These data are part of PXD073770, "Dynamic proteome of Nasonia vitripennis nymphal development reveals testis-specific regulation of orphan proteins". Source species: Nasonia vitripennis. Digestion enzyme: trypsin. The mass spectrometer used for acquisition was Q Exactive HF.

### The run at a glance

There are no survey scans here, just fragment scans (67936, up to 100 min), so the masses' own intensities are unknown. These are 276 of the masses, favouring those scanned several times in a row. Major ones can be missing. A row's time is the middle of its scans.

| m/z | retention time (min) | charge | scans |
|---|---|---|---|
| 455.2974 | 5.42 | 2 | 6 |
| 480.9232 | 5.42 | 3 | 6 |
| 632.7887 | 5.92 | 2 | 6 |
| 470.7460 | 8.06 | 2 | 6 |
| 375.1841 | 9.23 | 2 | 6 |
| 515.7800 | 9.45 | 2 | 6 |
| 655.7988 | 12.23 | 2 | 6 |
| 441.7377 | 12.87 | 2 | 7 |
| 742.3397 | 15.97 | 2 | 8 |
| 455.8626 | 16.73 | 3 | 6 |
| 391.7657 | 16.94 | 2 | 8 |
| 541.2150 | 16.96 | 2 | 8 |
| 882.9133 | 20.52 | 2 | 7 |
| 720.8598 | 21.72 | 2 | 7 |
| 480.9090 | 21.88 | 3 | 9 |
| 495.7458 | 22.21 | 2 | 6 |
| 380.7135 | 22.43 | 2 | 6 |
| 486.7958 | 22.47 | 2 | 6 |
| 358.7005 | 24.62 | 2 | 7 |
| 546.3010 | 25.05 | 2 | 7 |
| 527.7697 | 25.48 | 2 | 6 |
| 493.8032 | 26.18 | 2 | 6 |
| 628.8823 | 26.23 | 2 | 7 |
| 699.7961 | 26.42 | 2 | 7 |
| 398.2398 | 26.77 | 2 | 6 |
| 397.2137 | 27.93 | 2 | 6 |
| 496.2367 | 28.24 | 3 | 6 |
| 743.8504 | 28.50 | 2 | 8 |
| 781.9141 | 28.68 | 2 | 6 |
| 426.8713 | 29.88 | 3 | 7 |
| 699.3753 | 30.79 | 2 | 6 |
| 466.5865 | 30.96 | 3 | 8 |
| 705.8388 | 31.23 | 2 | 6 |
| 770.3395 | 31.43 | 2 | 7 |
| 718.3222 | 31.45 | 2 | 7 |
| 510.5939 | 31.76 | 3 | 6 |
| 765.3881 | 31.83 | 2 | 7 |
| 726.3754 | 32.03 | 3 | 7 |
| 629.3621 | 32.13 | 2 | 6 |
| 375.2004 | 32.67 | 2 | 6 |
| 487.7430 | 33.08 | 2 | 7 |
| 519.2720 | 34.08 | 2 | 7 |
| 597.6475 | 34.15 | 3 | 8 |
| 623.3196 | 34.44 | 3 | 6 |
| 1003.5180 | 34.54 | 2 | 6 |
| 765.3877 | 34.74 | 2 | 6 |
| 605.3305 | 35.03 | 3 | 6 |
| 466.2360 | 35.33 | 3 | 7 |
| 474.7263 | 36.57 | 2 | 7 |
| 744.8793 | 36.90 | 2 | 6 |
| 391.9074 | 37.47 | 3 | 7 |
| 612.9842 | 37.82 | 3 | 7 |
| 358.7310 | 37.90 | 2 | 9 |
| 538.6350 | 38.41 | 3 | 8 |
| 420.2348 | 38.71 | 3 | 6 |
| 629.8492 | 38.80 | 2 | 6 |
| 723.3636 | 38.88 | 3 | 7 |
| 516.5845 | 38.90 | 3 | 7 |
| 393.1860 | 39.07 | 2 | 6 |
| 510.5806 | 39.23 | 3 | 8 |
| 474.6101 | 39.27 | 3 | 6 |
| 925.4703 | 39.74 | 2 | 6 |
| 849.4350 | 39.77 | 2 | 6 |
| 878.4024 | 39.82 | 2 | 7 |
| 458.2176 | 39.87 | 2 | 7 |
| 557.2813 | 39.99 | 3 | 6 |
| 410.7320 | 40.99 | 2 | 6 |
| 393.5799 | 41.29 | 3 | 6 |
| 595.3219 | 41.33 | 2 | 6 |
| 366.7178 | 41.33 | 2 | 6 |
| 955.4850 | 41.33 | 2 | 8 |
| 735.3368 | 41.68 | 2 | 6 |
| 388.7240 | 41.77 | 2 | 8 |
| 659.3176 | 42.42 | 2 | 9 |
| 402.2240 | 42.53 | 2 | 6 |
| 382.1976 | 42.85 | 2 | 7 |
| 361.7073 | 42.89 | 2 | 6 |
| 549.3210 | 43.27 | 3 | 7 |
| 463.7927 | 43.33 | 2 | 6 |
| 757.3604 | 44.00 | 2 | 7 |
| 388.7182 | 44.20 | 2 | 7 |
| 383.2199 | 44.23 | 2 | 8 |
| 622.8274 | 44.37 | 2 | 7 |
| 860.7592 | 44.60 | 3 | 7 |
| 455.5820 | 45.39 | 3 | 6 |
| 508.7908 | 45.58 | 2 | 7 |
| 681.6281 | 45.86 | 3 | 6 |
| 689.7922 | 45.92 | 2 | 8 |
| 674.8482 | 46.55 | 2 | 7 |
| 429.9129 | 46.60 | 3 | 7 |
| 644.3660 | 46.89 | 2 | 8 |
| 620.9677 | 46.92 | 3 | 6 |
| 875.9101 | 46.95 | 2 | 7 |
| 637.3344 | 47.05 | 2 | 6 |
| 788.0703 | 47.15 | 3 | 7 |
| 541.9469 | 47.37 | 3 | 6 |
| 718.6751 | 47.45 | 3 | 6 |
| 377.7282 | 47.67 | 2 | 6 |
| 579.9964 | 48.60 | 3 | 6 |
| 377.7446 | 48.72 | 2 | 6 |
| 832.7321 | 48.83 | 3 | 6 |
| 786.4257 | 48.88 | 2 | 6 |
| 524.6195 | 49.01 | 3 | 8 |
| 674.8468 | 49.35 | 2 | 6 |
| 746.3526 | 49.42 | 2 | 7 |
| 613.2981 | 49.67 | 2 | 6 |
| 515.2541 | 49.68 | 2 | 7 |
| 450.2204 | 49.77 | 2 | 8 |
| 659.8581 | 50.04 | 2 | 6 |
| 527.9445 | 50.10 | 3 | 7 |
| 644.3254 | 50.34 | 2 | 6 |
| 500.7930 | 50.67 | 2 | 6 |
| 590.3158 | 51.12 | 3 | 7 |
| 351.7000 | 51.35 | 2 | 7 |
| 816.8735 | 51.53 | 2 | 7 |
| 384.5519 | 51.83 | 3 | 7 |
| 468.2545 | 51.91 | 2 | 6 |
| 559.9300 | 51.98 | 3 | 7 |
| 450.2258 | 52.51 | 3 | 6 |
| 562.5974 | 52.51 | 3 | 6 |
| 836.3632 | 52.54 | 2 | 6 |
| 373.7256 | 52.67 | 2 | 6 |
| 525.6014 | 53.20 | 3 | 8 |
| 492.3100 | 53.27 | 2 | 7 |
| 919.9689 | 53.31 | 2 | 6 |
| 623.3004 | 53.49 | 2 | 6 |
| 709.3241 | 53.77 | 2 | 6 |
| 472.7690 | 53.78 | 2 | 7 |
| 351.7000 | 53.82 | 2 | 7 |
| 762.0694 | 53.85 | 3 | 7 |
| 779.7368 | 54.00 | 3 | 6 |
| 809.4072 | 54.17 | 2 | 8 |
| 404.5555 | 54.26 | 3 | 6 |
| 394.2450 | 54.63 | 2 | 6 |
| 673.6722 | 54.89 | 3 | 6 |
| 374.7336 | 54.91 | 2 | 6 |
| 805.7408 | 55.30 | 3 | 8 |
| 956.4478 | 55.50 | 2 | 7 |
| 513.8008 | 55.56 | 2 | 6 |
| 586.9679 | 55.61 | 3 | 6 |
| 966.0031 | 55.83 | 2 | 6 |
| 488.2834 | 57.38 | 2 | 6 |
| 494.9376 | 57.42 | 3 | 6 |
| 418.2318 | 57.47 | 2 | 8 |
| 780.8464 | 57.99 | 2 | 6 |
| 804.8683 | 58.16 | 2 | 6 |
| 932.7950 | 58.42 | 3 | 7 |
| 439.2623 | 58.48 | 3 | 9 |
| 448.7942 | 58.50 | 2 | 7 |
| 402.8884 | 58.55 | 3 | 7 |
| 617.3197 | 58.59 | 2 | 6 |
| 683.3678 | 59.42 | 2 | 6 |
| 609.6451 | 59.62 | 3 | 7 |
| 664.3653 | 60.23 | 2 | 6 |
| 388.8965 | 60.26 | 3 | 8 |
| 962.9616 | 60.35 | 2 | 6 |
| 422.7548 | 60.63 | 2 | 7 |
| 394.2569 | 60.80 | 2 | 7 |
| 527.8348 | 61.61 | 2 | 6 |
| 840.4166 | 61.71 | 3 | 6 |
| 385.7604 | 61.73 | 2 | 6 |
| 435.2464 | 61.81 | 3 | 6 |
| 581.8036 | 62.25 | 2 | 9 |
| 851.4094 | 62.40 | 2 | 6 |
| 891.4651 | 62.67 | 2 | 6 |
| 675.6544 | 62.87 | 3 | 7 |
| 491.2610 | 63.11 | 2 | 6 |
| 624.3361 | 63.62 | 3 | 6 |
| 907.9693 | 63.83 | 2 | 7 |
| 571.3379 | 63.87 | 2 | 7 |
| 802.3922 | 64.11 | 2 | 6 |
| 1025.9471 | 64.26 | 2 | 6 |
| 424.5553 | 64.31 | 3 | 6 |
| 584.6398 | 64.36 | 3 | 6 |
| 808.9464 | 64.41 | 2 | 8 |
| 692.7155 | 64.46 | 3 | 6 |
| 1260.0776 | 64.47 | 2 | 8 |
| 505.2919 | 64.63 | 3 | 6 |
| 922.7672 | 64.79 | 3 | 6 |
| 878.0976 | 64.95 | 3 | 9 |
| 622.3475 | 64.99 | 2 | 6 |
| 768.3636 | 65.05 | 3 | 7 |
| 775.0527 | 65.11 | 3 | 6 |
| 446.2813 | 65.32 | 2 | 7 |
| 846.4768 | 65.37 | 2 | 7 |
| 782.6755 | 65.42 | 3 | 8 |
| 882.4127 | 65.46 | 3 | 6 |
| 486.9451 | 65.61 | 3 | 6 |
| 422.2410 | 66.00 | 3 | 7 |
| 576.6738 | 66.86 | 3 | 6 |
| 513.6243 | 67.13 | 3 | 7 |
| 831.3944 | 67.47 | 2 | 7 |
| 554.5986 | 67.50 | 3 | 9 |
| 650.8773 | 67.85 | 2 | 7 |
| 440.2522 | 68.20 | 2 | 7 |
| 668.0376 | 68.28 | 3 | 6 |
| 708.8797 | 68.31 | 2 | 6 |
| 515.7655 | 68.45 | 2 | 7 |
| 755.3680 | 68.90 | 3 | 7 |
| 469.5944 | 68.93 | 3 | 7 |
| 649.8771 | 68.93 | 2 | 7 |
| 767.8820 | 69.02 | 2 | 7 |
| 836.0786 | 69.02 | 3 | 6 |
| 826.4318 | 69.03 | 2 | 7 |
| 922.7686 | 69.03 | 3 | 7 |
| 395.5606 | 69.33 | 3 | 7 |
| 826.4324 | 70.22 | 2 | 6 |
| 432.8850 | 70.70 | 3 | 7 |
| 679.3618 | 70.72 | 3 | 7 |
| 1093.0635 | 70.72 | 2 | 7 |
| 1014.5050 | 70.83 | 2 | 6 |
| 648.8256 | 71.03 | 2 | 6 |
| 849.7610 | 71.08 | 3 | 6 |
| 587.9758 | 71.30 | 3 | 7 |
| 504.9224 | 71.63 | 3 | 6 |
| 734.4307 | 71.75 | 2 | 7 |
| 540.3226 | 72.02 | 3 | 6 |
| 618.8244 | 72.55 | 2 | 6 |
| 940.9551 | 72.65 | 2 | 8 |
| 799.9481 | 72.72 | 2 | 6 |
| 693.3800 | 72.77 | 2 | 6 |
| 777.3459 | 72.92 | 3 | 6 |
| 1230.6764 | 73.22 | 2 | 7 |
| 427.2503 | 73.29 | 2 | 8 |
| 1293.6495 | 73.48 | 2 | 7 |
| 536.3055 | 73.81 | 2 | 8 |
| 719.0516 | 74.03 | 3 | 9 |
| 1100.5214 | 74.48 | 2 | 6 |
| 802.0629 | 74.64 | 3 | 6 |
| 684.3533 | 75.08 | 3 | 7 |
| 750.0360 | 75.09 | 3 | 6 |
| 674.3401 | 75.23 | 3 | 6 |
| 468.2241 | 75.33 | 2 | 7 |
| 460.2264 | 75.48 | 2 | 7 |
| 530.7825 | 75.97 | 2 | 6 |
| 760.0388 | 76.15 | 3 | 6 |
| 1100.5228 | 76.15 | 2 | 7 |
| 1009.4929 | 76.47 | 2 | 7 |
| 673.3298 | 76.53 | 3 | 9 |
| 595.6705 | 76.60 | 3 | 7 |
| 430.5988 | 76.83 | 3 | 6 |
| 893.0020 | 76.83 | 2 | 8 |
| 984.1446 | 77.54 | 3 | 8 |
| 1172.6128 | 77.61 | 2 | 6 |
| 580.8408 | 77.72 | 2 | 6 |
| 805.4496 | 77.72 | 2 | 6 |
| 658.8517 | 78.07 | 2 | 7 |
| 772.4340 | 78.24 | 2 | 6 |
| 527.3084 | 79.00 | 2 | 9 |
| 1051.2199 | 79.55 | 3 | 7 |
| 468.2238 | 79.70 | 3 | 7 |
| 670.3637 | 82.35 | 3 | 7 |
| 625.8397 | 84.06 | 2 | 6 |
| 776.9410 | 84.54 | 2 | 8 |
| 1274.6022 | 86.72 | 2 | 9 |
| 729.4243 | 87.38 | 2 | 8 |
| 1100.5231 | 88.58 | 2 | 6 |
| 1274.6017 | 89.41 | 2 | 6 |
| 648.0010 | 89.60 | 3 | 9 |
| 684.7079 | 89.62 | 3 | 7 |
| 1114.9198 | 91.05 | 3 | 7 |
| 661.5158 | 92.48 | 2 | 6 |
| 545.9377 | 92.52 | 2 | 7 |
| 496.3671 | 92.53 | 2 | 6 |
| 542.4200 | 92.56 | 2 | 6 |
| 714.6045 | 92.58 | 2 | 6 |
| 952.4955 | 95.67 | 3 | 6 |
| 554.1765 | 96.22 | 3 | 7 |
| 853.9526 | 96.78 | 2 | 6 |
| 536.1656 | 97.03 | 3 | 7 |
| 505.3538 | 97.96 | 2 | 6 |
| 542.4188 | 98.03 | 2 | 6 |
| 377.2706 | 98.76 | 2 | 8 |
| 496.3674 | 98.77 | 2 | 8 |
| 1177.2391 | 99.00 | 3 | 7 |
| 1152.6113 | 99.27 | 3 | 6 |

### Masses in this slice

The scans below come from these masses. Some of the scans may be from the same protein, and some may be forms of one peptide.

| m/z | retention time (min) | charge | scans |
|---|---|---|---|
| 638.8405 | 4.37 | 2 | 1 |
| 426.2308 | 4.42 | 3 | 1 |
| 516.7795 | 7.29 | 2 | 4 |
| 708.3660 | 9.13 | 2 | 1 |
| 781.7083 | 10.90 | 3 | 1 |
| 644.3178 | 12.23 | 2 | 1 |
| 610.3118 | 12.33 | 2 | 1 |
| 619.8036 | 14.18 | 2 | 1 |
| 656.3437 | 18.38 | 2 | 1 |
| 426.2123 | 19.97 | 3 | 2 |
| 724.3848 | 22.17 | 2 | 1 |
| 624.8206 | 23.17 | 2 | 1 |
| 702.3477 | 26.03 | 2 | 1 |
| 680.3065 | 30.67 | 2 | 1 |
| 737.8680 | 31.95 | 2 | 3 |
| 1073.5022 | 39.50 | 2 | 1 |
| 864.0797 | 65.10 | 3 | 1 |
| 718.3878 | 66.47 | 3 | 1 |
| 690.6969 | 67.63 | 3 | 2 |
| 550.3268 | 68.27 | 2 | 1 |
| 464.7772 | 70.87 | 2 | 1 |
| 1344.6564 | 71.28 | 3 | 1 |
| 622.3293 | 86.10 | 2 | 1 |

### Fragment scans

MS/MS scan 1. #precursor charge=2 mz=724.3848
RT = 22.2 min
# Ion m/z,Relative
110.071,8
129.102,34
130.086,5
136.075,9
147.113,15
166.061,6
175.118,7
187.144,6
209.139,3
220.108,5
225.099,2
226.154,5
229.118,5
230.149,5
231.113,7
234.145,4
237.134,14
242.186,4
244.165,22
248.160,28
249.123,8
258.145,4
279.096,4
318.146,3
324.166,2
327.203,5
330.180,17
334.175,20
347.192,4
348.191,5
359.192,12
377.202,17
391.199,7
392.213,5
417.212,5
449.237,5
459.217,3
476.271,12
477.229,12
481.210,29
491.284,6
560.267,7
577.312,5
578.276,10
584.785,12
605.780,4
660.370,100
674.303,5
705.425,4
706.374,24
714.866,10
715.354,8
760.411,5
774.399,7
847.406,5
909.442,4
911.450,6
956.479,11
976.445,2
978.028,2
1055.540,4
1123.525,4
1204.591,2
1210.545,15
Peptide call: LRQDLQSDVGTSK picked at isotope +1
Estimated confidence: 0.70
Also possible: anything else (prob. 0.30)
Source protein: Structural maintenance of chromosomes protein (A0A7M6UUX6), if the peptide is right
Peak annotations:
129.102 → y1-H2O
130.086 → y1-NH3
147.113 → y1
234.145 → y2
392.213 → y4
491.284 → y5
714.866 → parent-H2O^2+
715.354 → parent-NH3^2+
956.479 → b8
1055.540 → b9

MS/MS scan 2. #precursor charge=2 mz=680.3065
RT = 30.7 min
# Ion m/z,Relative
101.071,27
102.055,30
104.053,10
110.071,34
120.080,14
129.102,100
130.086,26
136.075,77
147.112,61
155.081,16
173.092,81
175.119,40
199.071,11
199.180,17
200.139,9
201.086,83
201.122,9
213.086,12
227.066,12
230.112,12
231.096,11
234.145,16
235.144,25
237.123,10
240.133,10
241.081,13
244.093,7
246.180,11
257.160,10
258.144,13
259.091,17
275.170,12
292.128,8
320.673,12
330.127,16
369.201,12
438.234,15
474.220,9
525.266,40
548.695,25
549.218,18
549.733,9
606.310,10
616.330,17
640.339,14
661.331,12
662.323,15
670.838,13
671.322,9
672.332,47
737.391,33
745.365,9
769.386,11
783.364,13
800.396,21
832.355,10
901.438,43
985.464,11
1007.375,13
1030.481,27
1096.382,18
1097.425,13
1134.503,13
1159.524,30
Peptide call: AEEETQFSYQK
Estimated confidence: 0.99
Source protein: Structural maintenance of chromosomes protein (A0A7M6UUX6)
Peak annotations:
101.071 → Q immonium
102.055 → E immonium
120.080 → F immonium
129.102 → y1-H2O
130.086 → y1-NH3
136.075 → Y immonium
147.112 → y1
173.092 → a2
201.086 → b2
213.086 → ET-H2O internal
230.112 → TQ internal
231.096 → ET internal
241.081 → EE-H2O internal
257.160 → y2-H2O
258.144 → y2-NH3
259.091 → EE internal
275.170 → y2
292.128 → YQ internal
330.127 → b3
438.234 → y3
525.266 → y4
672.332 → y5
783.364 → y6-NH3
800.396 → y6
901.438 → y7
1030.481 → y8
1159.524 → y9

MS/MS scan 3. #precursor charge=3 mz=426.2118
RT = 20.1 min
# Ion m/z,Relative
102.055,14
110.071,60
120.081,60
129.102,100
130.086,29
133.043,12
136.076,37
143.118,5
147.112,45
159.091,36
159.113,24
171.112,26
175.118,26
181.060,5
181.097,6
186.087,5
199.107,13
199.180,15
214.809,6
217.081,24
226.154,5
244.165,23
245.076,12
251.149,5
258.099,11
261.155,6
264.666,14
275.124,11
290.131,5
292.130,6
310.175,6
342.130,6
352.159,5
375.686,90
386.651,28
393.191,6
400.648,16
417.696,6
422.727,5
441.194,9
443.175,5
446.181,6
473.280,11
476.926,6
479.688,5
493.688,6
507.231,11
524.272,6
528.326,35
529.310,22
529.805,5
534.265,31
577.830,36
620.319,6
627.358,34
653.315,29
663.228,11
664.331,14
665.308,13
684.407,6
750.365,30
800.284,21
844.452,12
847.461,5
Peptide call: TTNDVGNKDSPK picked at isotope +1
Estimated confidence: 0.70
Also possible: anything else (prob. 0.30)
Source protein: RRM domain-containing protein (A0A7M7H1Y0), if the peptide is right
Peak annotations:
129.102 → y1-H2O
130.086 → y1-NH3
147.112 → y1
226.154 → y2-H2O
244.165 → y2
422.727 → y8^2+
844.452 → y8

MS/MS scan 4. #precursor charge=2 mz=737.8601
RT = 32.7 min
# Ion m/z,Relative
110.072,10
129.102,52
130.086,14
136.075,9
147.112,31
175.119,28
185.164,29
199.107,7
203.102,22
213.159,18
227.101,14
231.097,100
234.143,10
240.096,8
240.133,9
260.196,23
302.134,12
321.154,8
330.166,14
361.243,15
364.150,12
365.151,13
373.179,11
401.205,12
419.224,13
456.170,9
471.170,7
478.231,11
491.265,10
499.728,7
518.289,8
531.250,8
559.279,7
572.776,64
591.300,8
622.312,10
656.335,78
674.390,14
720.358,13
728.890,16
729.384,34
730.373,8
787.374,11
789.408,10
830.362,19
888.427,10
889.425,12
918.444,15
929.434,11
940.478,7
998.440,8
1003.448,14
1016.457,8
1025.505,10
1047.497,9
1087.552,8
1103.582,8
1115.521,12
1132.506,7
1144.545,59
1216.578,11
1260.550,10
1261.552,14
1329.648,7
Peptide call: TEVPEEDGVVANSK picked at isotope +1
Estimated confidence: 0.99
Source protein: RRM domain-containing protein (A0A7M7H1Y0)
Peak annotations:
129.102 → y1-H2O
130.086 → y1-NH3
147.112 → y1
203.102 → a2
231.097 → b2
234.143 → y2
330.166 → b3
419.224 → y4
471.170 → PEED internal
518.289 → y5
572.776 → y11^2+
622.312 → y12^2+
674.390 → y7
789.408 → y8
918.444 → y9
1047.497 → y10
1144.545 → y11

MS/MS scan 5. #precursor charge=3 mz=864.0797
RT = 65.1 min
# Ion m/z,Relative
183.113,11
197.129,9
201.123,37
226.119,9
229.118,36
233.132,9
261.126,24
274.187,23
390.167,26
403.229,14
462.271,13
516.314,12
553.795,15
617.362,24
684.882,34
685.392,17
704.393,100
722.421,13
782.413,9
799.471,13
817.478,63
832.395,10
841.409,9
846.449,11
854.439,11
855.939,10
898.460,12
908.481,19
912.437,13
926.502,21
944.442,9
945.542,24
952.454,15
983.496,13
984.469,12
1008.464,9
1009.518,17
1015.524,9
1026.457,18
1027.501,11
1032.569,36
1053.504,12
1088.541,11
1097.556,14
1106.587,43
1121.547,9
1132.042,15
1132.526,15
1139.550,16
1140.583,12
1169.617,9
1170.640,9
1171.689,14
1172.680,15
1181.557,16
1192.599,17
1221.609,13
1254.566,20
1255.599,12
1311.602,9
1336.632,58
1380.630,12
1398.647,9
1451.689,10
Peptide call: EVVSC(cam)LSHNLDGSC(cam)SQLSTLEVR
Estimated confidence: 0.99
Source protein: Nuclear pore complex protein Nup88 (A0A7M7LJU5)
Peak annotations:
201.123 → a2
229.118 → b2
274.187 → y2
403.229 → y3
516.314 → y4
617.362 → y5
704.393 → y6
799.471 → y7-H2O
817.478 → y7
912.437 → b8
945.542 → y8
1008.464 → b9-H2O
1026.457 → b9
1032.569 → y9
1121.547 → b10-H2O
1139.550 → b10
1181.557 → y21^2+
1192.599 → y10
1254.566 → b11
1311.602 → b12
1380.630 → b13-H2O
1398.647 → b13
1451.689 → y13

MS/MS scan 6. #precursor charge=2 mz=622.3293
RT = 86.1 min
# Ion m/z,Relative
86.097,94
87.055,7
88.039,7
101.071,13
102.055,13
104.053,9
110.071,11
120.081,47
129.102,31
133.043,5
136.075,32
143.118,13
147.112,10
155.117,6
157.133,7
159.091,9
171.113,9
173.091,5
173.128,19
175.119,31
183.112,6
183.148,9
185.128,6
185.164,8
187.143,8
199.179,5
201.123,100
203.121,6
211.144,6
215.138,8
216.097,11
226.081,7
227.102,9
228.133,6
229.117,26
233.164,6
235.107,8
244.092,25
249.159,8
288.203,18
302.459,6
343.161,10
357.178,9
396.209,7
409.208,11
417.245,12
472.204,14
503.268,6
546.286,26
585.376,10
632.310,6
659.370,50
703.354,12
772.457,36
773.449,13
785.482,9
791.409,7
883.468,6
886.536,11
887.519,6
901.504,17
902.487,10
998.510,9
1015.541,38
Peptide call: DINELLEELR
Estimated confidence: 0.99
Source protein: Structural maintenance of chromosomes protein (A0A7M6UUX6)
Peak annotations:
86.097 → L/I immonium
87.055 → N immonium
88.039 → a1
102.055 → E immonium
175.119 → y1
201.123 → a2
216.097 → NE-CO internal
226.081 → NE-H2O internal
228.133 → IN internal
229.117 → b2
244.092 → NE internal
288.203 → y2
343.161 → b3
357.178 → INE internal
417.245 → y3
472.204 → b4
546.286 → y4
659.370 → y5
772.457 → y6
901.504 → y7
998.510 → y8-NH3
1015.541 → y8

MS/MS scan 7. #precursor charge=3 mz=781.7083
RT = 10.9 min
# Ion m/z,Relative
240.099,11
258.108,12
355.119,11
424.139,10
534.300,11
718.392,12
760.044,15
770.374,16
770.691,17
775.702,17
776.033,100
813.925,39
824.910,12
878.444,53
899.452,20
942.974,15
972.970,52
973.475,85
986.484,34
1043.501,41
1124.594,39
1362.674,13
Peptide call: QENSEESASEKPKPVQNNAEK
Estimated confidence: 0.90
Source protein: RRM domain-containing protein (A0A7M7H1Y0)
Peak annotations:
240.099 → b2-H2O
258.108 → b2
355.119 → b3-NH3
775.702 → parent-H2O^3+
776.033 → parent-NH3^3+
813.925 → y15^2+
878.444 → y16^2+
899.452 → y8
942.974 → y17^2+
986.484 → y18^2+
1043.501 → y19^2+
1124.594 → y10

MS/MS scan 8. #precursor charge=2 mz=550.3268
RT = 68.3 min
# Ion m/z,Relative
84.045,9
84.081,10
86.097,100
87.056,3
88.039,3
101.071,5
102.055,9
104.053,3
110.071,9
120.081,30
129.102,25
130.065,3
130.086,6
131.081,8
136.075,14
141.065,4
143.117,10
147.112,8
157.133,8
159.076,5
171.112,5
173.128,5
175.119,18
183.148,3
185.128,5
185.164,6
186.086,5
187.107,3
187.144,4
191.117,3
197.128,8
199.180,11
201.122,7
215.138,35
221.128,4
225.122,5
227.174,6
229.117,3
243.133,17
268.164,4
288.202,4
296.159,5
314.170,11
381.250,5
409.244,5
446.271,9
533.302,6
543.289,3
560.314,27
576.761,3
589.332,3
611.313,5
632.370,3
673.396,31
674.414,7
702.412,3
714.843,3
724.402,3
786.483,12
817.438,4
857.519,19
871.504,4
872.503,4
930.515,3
Peptide call: ELALLNGTLR
Estimated confidence: 0.99
Source protein: Branchpoint-bridging protein (A0A7M7QAY1)
Peak annotations:
84.045 → E-H2O immonium
86.097 → L/I immonium
87.056 → N immonium
102.055 → a1
131.081 → GT-CO internal
141.065 → GT-H2O internal
157.133 → LA-CO internal
159.076 → GT internal
175.119 → y1
185.128 → LA internal
199.180 → LL-CO internal
215.138 → a2
225.122 → b2-H2O
227.174 → LL internal
243.133 → b2
288.202 → y2
296.159 → b3-H2O
314.170 → b3
409.244 → b4-H2O
446.271 → y4
543.289 → y5-NH3
560.314 → y5
673.396 → y6
786.483 → y7
857.519 → y8

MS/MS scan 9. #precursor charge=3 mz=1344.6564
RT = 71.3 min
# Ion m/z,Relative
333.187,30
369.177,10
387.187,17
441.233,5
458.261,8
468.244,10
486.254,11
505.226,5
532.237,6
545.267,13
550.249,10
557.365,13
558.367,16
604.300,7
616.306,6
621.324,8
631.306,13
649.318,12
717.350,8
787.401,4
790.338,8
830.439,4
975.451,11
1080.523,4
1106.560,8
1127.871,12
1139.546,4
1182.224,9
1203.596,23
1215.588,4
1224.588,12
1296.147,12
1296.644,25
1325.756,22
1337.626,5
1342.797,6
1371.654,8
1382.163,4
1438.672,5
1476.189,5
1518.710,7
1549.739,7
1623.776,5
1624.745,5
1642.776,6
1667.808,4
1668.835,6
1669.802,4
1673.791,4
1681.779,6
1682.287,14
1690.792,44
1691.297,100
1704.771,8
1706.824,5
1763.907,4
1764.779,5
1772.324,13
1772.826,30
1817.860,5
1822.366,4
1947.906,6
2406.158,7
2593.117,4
Peptide call: unknown

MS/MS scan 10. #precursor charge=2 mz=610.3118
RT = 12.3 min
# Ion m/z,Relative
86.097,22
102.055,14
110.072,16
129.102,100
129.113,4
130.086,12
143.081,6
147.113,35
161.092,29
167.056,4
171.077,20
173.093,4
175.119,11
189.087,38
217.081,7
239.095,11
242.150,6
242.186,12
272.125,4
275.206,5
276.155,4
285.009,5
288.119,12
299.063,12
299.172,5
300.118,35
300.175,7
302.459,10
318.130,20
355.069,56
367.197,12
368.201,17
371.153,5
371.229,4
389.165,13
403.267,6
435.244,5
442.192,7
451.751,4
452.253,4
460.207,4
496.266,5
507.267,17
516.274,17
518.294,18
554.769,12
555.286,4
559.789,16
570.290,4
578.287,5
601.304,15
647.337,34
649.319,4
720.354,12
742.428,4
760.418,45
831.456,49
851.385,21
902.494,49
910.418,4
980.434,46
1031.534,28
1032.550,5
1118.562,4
Peptide call: TSEAALEDQKK
Estimated confidence: 0.99
Source protein: Structural maintenance of chromosomes protein (A0A7M6UUX6)
Peak annotations:
86.097 → L/I immonium
102.055 → E immonium
129.102 → y1-H2O
130.086 → y1-NH3
143.081 → AA internal
147.113 → y1
161.092 → a2
171.077 → b2-H2O
189.087 → b2
217.081 → SE internal
272.125 → EAA internal
275.206 → y2
288.119 → SEA internal
300.118 → b3-H2O
318.130 → b3
371.153 → b4-H2O
389.165 → b4
403.267 → y3
442.192 → b5-H2O
451.751 → y8^2+
452.253 → y8^2+ isotope
460.207 → b5
507.267 → y9-H2O^2+
516.274 → y9^2+
518.294 → y4
555.286 → b6-H2O
559.789 → y10^2+
601.304 → parent-H2O^2+
647.337 → y5
760.418 → y6
831.456 → y7
902.494 → y8
1031.534 → y9
1118.562 → y10

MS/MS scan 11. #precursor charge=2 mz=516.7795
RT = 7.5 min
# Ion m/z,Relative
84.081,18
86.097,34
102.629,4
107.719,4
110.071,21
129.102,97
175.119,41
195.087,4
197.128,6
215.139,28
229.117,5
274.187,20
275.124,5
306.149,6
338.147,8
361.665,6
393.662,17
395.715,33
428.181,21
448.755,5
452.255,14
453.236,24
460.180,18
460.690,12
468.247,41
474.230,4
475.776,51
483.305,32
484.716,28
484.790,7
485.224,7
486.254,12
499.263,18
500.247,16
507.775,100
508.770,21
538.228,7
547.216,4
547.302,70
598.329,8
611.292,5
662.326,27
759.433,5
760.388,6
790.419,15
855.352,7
Peptide call: not identified

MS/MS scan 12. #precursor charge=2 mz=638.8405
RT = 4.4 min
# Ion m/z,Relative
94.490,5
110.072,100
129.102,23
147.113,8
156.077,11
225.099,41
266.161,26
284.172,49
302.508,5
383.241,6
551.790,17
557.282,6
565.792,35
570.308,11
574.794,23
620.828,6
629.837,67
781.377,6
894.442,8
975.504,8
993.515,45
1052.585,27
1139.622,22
Peptide call: HSGNKQEIVHK
Estimated confidence: 0.99
Source protein: RRM domain-containing protein (A0A7M7H1Y0)
Peak annotations:
110.072 → H immonium
129.102 → y1-H2O
147.113 → y1
225.099 → b2
266.161 → y2-H2O
284.172 → y2
383.241 → y3
557.282 → b10-NH3^2+
565.792 → b10^2+
570.308 → y10^2+
629.837 → parent-H2O^2+
894.442 → b8
975.504 → b9-H2O
993.515 → b9
1052.585 → y9
1139.622 → y10

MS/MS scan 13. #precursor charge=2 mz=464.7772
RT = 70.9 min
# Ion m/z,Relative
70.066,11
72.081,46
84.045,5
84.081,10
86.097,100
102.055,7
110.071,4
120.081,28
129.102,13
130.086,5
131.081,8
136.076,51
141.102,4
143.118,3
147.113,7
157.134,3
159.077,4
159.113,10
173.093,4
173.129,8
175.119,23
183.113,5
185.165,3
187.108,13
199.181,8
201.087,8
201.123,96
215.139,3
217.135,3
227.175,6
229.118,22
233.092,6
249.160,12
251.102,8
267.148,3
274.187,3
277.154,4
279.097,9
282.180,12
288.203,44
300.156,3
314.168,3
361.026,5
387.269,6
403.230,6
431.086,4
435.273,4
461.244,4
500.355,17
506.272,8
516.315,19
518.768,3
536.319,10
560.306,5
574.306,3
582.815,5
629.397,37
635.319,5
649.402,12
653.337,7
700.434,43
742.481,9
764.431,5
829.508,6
Peptide call: DIAELIVR
Estimated confidence: 0.99
Source protein: Nuclear pore complex protein Nup88 (A0A7M7LJU5)
Peak annotations:
72.081 → V immonium
84.045 → E-H2O immonium
86.097 → L/I immonium
102.055 → E immonium
173.093 → AE-CO internal
175.119 → y1
199.181 → LI-CO internal
201.087 → AE internal
201.123 → a2
227.175 → LI internal
229.118 → b2
274.187 → y2
300.156 → b3
314.168 → IAE internal
387.269 → y3
500.355 → y4
629.397 → y5
700.434 → y6
Probable second peptide in the scan: VSILLDIR, 2+, precursor 464.80. Ions: b2 187.108, y2 288.203, y3 403.230, y4 516.315, y6 742.481, y7 829.508

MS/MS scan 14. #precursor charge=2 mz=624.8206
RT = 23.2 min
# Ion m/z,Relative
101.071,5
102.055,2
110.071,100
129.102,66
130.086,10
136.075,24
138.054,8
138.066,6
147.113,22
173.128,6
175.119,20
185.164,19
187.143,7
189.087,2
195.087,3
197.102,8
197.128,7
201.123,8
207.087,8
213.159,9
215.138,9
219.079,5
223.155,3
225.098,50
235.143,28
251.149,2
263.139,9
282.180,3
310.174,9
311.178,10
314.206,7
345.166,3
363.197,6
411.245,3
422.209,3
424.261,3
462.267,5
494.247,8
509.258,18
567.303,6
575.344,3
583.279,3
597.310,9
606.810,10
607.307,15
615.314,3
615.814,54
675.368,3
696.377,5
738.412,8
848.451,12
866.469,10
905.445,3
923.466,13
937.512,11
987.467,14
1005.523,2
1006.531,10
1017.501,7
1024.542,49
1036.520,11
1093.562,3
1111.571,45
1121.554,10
Peptide call: HSSAQYLVSTR
Estimated confidence: 0.99
Source protein: Nuclear pore complex protein Nup88 (A0A7M7LJU5)
Peak annotations:
101.071 → Q immonium
110.071 → H immonium
136.075 → Y immonium
175.119 → y1
185.164 → LV-CO internal
189.087 → ST internal
197.102 → a2
207.087 → b2-H2O
213.159 → LV internal
225.098 → b2
363.197 → y3
462.267 → y4
575.344 → y5
615.814 → parent-H2O^2+
738.412 → y6
848.451 → y7-H2O
866.469 → y7
937.512 → y8
1006.531 → y9-H2O
1024.542 → y9
1093.562 → y10-H2O
1111.571 → y10

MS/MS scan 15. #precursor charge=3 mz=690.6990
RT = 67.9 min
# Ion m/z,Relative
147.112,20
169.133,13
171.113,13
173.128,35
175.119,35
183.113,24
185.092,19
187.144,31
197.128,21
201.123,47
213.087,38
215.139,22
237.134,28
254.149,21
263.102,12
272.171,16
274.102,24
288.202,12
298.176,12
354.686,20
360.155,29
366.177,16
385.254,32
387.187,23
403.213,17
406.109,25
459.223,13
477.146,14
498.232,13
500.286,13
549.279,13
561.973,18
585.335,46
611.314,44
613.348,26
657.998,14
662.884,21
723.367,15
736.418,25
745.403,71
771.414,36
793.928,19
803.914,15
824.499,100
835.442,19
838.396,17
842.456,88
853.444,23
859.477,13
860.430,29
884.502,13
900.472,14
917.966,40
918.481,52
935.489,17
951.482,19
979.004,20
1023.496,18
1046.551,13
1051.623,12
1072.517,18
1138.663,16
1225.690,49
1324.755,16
Peptide call: ISADPDFVSSNIPVKDLPR
Estimated confidence: 0.99
Source protein: NAD-dependent protein deacylase (A0A7M7G7Y1)
Peak annotations:
169.133 → PV-CO internal
173.128 → a2
175.119 → y1
183.113 → b2-H2O
185.092 → DP-CO internal
197.128 → PV internal
201.123 → b2
213.087 → DP internal
254.149 → b3-H2O
263.102 → DF internal
272.171 → y2
274.102 → SAD internal
360.155 → PDF internal
385.254 → y3
387.187 → b4
459.223 → PDFV internal
500.286 → y4
613.348 → y11^2+
662.884 → y12^2+
736.418 → y13^2+
793.928 → y14^2+
824.499 → y7
842.456 → y15^2+
935.489 → y17^2+
979.004 → y18^2+
1051.623 → y9
1138.663 → y10
1225.690 → y11
1324.755 → y12

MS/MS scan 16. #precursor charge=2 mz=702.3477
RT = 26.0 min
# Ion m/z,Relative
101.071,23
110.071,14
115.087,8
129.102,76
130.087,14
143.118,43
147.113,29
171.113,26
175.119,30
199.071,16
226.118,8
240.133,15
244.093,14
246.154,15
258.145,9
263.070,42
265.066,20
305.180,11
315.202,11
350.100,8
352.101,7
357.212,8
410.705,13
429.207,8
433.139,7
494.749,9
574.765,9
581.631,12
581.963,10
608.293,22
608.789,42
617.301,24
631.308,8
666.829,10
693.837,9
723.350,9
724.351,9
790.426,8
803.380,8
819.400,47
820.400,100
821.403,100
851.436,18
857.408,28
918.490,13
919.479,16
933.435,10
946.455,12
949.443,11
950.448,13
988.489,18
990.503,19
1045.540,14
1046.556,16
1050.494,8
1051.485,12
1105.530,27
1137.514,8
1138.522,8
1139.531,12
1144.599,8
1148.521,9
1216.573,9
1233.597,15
Peptide call: AVQDAEDKLESAK
Estimated confidence: 0.90
Source protein: Structural maintenance of chromosomes protein (A0A7M6UUX6)
Peak annotations:
101.071 → Q immonium
129.102 → y1-H2O
130.087 → y1-NH3
143.118 → a2
147.113 → y1
171.113 → b2
305.180 → y3
357.212 → DKL internal
429.207 → b8^2+
608.293 → y11-H2O^2+
608.789 → y11-NH3^2+
617.301 → y11^2+
666.829 → y12^2+
693.837 → parent-NH3^2+
790.426 → y7
857.408 → b8
919.479 → y8
990.503 → y9
1105.530 → y10
1216.573 → y11-NH3
1233.597 → y11

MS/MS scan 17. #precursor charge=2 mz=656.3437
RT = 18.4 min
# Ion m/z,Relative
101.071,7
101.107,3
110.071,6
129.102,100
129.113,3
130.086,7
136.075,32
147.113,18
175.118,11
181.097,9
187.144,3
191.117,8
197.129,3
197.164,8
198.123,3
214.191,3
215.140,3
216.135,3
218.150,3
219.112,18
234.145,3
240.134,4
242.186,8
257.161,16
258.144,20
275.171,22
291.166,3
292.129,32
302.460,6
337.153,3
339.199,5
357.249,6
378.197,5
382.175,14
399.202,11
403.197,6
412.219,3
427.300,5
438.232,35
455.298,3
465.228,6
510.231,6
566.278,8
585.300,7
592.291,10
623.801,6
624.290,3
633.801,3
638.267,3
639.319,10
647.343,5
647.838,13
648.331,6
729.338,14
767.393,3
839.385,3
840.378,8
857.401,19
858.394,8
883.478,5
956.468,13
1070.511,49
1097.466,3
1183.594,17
Peptide call: KINVQYTSSGSK
Estimated confidence: 0.90
Source protein: RRM domain-containing protein (A0A7M7H1Y0)
Peak annotations:
101.071 → Q immonium
101.107 → a1
129.102 → y1-H2O
130.086 → y1-NH3
136.075 → Y immonium
147.113 → y1
214.191 → a2
216.135 → y2-H2O
234.145 → y2
242.186 → b2
291.166 → y3
339.199 → b3-NH3
378.197 → y4
427.300 → a4
455.298 → b4
465.228 → y5
566.278 → y6
647.343 → parent-H2O^2+
647.838 → parent-NH3^2+
729.338 → y7
839.385 → y8-H2O
840.378 → y8-NH3
857.401 → y8
956.468 → y9
1070.511 → y10
1183.594 → y11

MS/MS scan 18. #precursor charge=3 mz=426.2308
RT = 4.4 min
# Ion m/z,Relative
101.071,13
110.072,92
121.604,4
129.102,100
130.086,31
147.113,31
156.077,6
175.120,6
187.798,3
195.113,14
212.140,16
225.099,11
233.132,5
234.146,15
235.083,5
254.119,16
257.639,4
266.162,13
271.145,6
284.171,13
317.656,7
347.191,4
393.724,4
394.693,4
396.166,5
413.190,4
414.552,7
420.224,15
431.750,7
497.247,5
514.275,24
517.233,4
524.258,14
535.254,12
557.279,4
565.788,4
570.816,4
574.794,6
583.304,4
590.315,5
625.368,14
Same neutral mass as scan 12, at another charge and at about the same time. The peaks in common include that scan's b2, b10^2+, y1 and y2.
Peptide call: HSGNKQEIVHK
Estimated confidence: 0.99
Source protein: RRM domain-containing protein (A0A7M7H1Y0)
Peak annotations:
101.071 → Q immonium
110.072 → H immonium
129.102 → y1-H2O
130.086 → y1-NH3
147.113 → y1
225.099 → b2
254.119 → b5-NH3^2+
266.162 → y2-H2O
284.171 → y2
317.656 → b6-H2O^2+
396.166 → b4
420.224 → parent-H2O^3+
524.258 → b5
557.279 → b10-NH3^2+
565.788 → b10^2+
625.368 → y5

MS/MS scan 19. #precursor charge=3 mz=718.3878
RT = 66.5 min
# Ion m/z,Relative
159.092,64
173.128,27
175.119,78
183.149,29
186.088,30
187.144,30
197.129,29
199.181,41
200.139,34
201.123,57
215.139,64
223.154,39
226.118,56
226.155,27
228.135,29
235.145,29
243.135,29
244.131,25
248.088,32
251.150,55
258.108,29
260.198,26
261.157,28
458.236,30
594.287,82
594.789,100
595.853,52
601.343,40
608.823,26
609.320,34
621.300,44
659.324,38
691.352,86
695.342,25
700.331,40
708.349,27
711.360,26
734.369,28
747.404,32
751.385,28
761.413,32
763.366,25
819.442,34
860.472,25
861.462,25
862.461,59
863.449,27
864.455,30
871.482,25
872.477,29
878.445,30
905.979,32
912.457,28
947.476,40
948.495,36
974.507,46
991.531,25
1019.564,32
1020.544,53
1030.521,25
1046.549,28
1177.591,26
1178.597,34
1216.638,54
Peptide call: unknown

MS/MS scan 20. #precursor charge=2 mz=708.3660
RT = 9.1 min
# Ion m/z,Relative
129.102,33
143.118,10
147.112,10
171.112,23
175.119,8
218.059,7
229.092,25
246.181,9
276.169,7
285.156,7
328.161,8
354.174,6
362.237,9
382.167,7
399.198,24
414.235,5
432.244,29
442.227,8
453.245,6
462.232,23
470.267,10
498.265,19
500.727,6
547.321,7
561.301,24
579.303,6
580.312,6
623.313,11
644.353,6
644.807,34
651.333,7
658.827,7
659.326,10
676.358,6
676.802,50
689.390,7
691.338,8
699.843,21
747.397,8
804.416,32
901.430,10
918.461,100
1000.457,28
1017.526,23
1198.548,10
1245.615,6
Peptide call: VANNVNGAENASKK
Estimated confidence: 0.99
Source protein: RRM domain-containing protein (A0A7M7H1Y0)
Peak annotations:
129.102 → y1-H2O
143.118 → a2
147.112 → y1
171.112 → b2
229.092 → NN internal
285.156 → b3
328.161 → NNV internal
362.237 → y3
382.167 → b4-NH3
399.198 → b4
470.267 → a5
498.265 → b5
547.321 → y5
623.313 → y12^2+
658.827 → y13^2+
659.326 → y6-NH3
676.358 → y6
699.843 → parent-NH3^2+
747.397 → y7
804.416 → y8
901.430 → y9-NH3
918.461 → y9
1017.526 → y10
1245.615 → y12

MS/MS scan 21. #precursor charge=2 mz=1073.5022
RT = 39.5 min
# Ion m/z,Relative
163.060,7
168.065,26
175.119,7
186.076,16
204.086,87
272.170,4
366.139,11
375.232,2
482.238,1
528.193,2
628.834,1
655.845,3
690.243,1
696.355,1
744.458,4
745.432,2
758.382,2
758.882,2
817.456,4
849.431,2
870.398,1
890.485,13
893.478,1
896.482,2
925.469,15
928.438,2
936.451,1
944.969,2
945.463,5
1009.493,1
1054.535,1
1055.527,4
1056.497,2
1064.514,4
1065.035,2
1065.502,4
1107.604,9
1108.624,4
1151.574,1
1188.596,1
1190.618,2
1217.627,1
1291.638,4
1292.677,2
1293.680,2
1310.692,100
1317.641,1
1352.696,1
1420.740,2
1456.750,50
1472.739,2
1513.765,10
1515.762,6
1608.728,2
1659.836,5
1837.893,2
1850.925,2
Peptide call: unidentified

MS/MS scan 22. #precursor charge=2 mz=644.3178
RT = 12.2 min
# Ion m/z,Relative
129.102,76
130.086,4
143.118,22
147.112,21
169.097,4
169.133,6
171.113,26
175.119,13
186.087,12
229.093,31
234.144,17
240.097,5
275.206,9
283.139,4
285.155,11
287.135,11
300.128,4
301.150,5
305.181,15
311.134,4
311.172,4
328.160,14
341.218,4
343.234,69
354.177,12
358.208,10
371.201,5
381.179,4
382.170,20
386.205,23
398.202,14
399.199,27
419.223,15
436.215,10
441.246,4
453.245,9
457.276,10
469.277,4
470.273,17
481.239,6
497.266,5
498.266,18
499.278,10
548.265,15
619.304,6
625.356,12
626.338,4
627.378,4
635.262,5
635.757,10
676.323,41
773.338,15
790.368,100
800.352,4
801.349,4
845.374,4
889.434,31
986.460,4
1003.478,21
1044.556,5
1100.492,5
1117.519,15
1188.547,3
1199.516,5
Relative to scan 20, this peptide measures about 128.10 Da lighter. Shared peaks include that scan's b2, b3, b4, b5 and y1. Moved by the same mass: that scan's y3 to 234.144 (y2 here), y5 to 419.223 (y4 here), y6 to 548.265 (y5 here), y7 to 619.304 (y6 here), y8 to 676.323 (y7 here).
Peptide call: VANNVNGAENASK
Estimated confidence: 0.99
Source protein: RRM domain-containing protein (A0A7M7H1Y0)
Peak annotations:
129.102 → y1-H2O
130.086 → y1-NH3
143.118 → a2
147.112 → y1
171.113 → b2
186.087 → AN internal
229.093 → NN internal
234.144 → y2
285.155 → b3
300.128 → ANN internal
301.150 → y6-H2O^2+
305.181 → y3
328.160 → NNV internal
371.201 → a4
382.170 → b4-NH3
399.199 → b4
419.223 → y4
436.215 → y9-H2O^2+
470.273 → a5
481.239 → b5-NH3
498.266 → b5
548.265 → y5
619.304 → y6
676.323 → y7
773.338 → y8-NH3
790.368 → y8
889.434 → y9
1003.478 → y10
1100.492 → y11-NH3
1117.519 → y11
1188.547 → y12

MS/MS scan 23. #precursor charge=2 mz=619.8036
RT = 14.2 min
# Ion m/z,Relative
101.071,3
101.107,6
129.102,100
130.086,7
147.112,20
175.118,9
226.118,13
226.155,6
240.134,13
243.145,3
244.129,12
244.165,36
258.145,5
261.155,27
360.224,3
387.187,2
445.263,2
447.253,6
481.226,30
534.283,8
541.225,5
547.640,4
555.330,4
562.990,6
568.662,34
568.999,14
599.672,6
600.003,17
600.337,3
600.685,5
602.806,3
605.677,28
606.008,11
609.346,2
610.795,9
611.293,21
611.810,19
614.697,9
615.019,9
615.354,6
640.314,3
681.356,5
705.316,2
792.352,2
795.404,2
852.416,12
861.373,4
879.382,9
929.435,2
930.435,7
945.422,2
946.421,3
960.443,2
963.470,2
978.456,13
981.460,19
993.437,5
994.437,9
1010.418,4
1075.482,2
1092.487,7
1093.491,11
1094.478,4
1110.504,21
Peptide call: KEEGNFSSVNK
Estimated confidence: 0.99
Source protein: RRM domain-containing protein (A0A7M7H1Y0)
Peak annotations:
101.107 → a1
129.102 → y1-H2O
130.086 → y1-NH3
147.112 → y1
240.134 → b2-H2O
243.145 → y2-H2O
244.129 → y2-NH3
258.145 → b2
261.155 → y2
360.224 → y3
387.187 → b3
447.253 → y4
534.283 → y5
541.225 → b5-NH3
610.795 → parent-H2O^2+
611.293 → parent-NH3^2+
681.356 → y6
705.316 → b6
792.352 → b7
795.404 → y7
852.416 → y8
861.373 → b8-H2O
879.382 → b8
960.443 → b9-H2O
978.456 → b9
981.460 → y9
1075.482 → b10-NH3
1092.487 → b10
1093.491 → y10-NH3
1110.504 → y10

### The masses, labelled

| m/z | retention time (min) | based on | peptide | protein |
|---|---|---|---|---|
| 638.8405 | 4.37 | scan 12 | HSGNKQEIVHK | RRM domain-containing protein (A0A7M7H1Y0) |
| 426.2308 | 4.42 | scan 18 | HSGNKQEIVHK | RRM domain-containing protein (A0A7M7H1Y0) |
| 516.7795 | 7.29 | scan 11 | unlabelled | - |
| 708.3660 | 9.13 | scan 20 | VANNVNGAENASKK | RRM domain-containing protein (A0A7M7H1Y0) |
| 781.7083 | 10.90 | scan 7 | QENSEESASEKPKPVQNNAEK | RRM domain-containing protein (A0A7M7H1Y0) |
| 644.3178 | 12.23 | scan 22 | VANNVNGAENASK | RRM domain-containing protein (A0A7M7H1Y0) |
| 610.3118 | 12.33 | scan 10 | TSEAALEDQKK | Structural maintenance of chromosomes protein (A0A7M6UUX6) |
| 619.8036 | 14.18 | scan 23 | KEEGNFSSVNK | RRM domain-containing protein (A0A7M7H1Y0) |
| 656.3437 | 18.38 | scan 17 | KINVQYTSSGSK | RRM domain-containing protein (A0A7M7H1Y0) |
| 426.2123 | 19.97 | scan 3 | TTNDVGNKDSPK picked at isotope +1 (uncertain) | RRM domain-containing protein (A0A7M7H1Y0), if the peptide is right |
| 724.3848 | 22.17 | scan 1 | LRQDLQSDVGTSK picked at isotope +1 (uncertain) | Structural maintenance of chromosomes protein (A0A7M6UUX6), if the peptide is right |
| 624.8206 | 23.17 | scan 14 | HSSAQYLVSTR | Nuclear pore complex protein Nup88 (A0A7M7LJU5) |
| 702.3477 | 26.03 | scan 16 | AVQDAEDKLESAK | Structural maintenance of chromosomes protein (A0A7M6UUX6) |
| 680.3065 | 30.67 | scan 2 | AEEETQFSYQK | Structural maintenance of chromosomes protein (A0A7M6UUX6) |
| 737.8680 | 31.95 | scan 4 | TEVPEEDGVVANSK picked at isotope +1 | RRM domain-containing protein (A0A7M7H1Y0) |
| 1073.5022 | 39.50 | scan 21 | unlabelled | - |
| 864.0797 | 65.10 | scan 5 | EVVSC(cam)LSHNLDGSC(cam)SQLSTLEVR | Nuclear pore complex protein Nup88 (A0A7M7LJU5) |
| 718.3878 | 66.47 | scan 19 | unlabelled | - |
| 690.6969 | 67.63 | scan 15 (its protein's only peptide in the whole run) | ISADPDFVSSNIPVKDLPR | NAD-dependent protein deacylase (A0A7M7G7Y1) (rests on one peptide) |
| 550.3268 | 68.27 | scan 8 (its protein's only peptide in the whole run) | ELALLNGTLR | Branchpoint-bridging protein (A0A7M7QAY1) (rests on one peptide) |
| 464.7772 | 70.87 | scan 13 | DIAELIVR | Nuclear pore complex protein Nup88 (A0A7M7LJU5) |
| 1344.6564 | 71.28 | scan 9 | unlabelled | - |
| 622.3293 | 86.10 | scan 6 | DINELLEELR | Structural maintenance of chromosomes protein (A0A7M6UUX6) |

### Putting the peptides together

- Scans 2, 6, 10 and 16: 4 peptides of Structural maintenance of chromosomes protein (A0A7M6UUX6). These scans cover residues 179-189, 333-342, 445-455 and 843-855 of its 1227 residues. Scan 1 may belong here too.
- Scans 4, 7, 12, 17, 18, 20, 22 and 23: 7 peptides of RRM domain-containing protein (A0A7M7H1Y0). These scans cover residues 56-69, 81-115, 136-146 and 514-536 of its 573 residues. Scan 3 may belong here too.
- Scans 5, 13 and 14: 3 peptides of Nuclear pore complex protein Nup88 (A0A7M7LJU5). These scans cover residues 121-143, 413-423 and 681-688 of its 698 residues.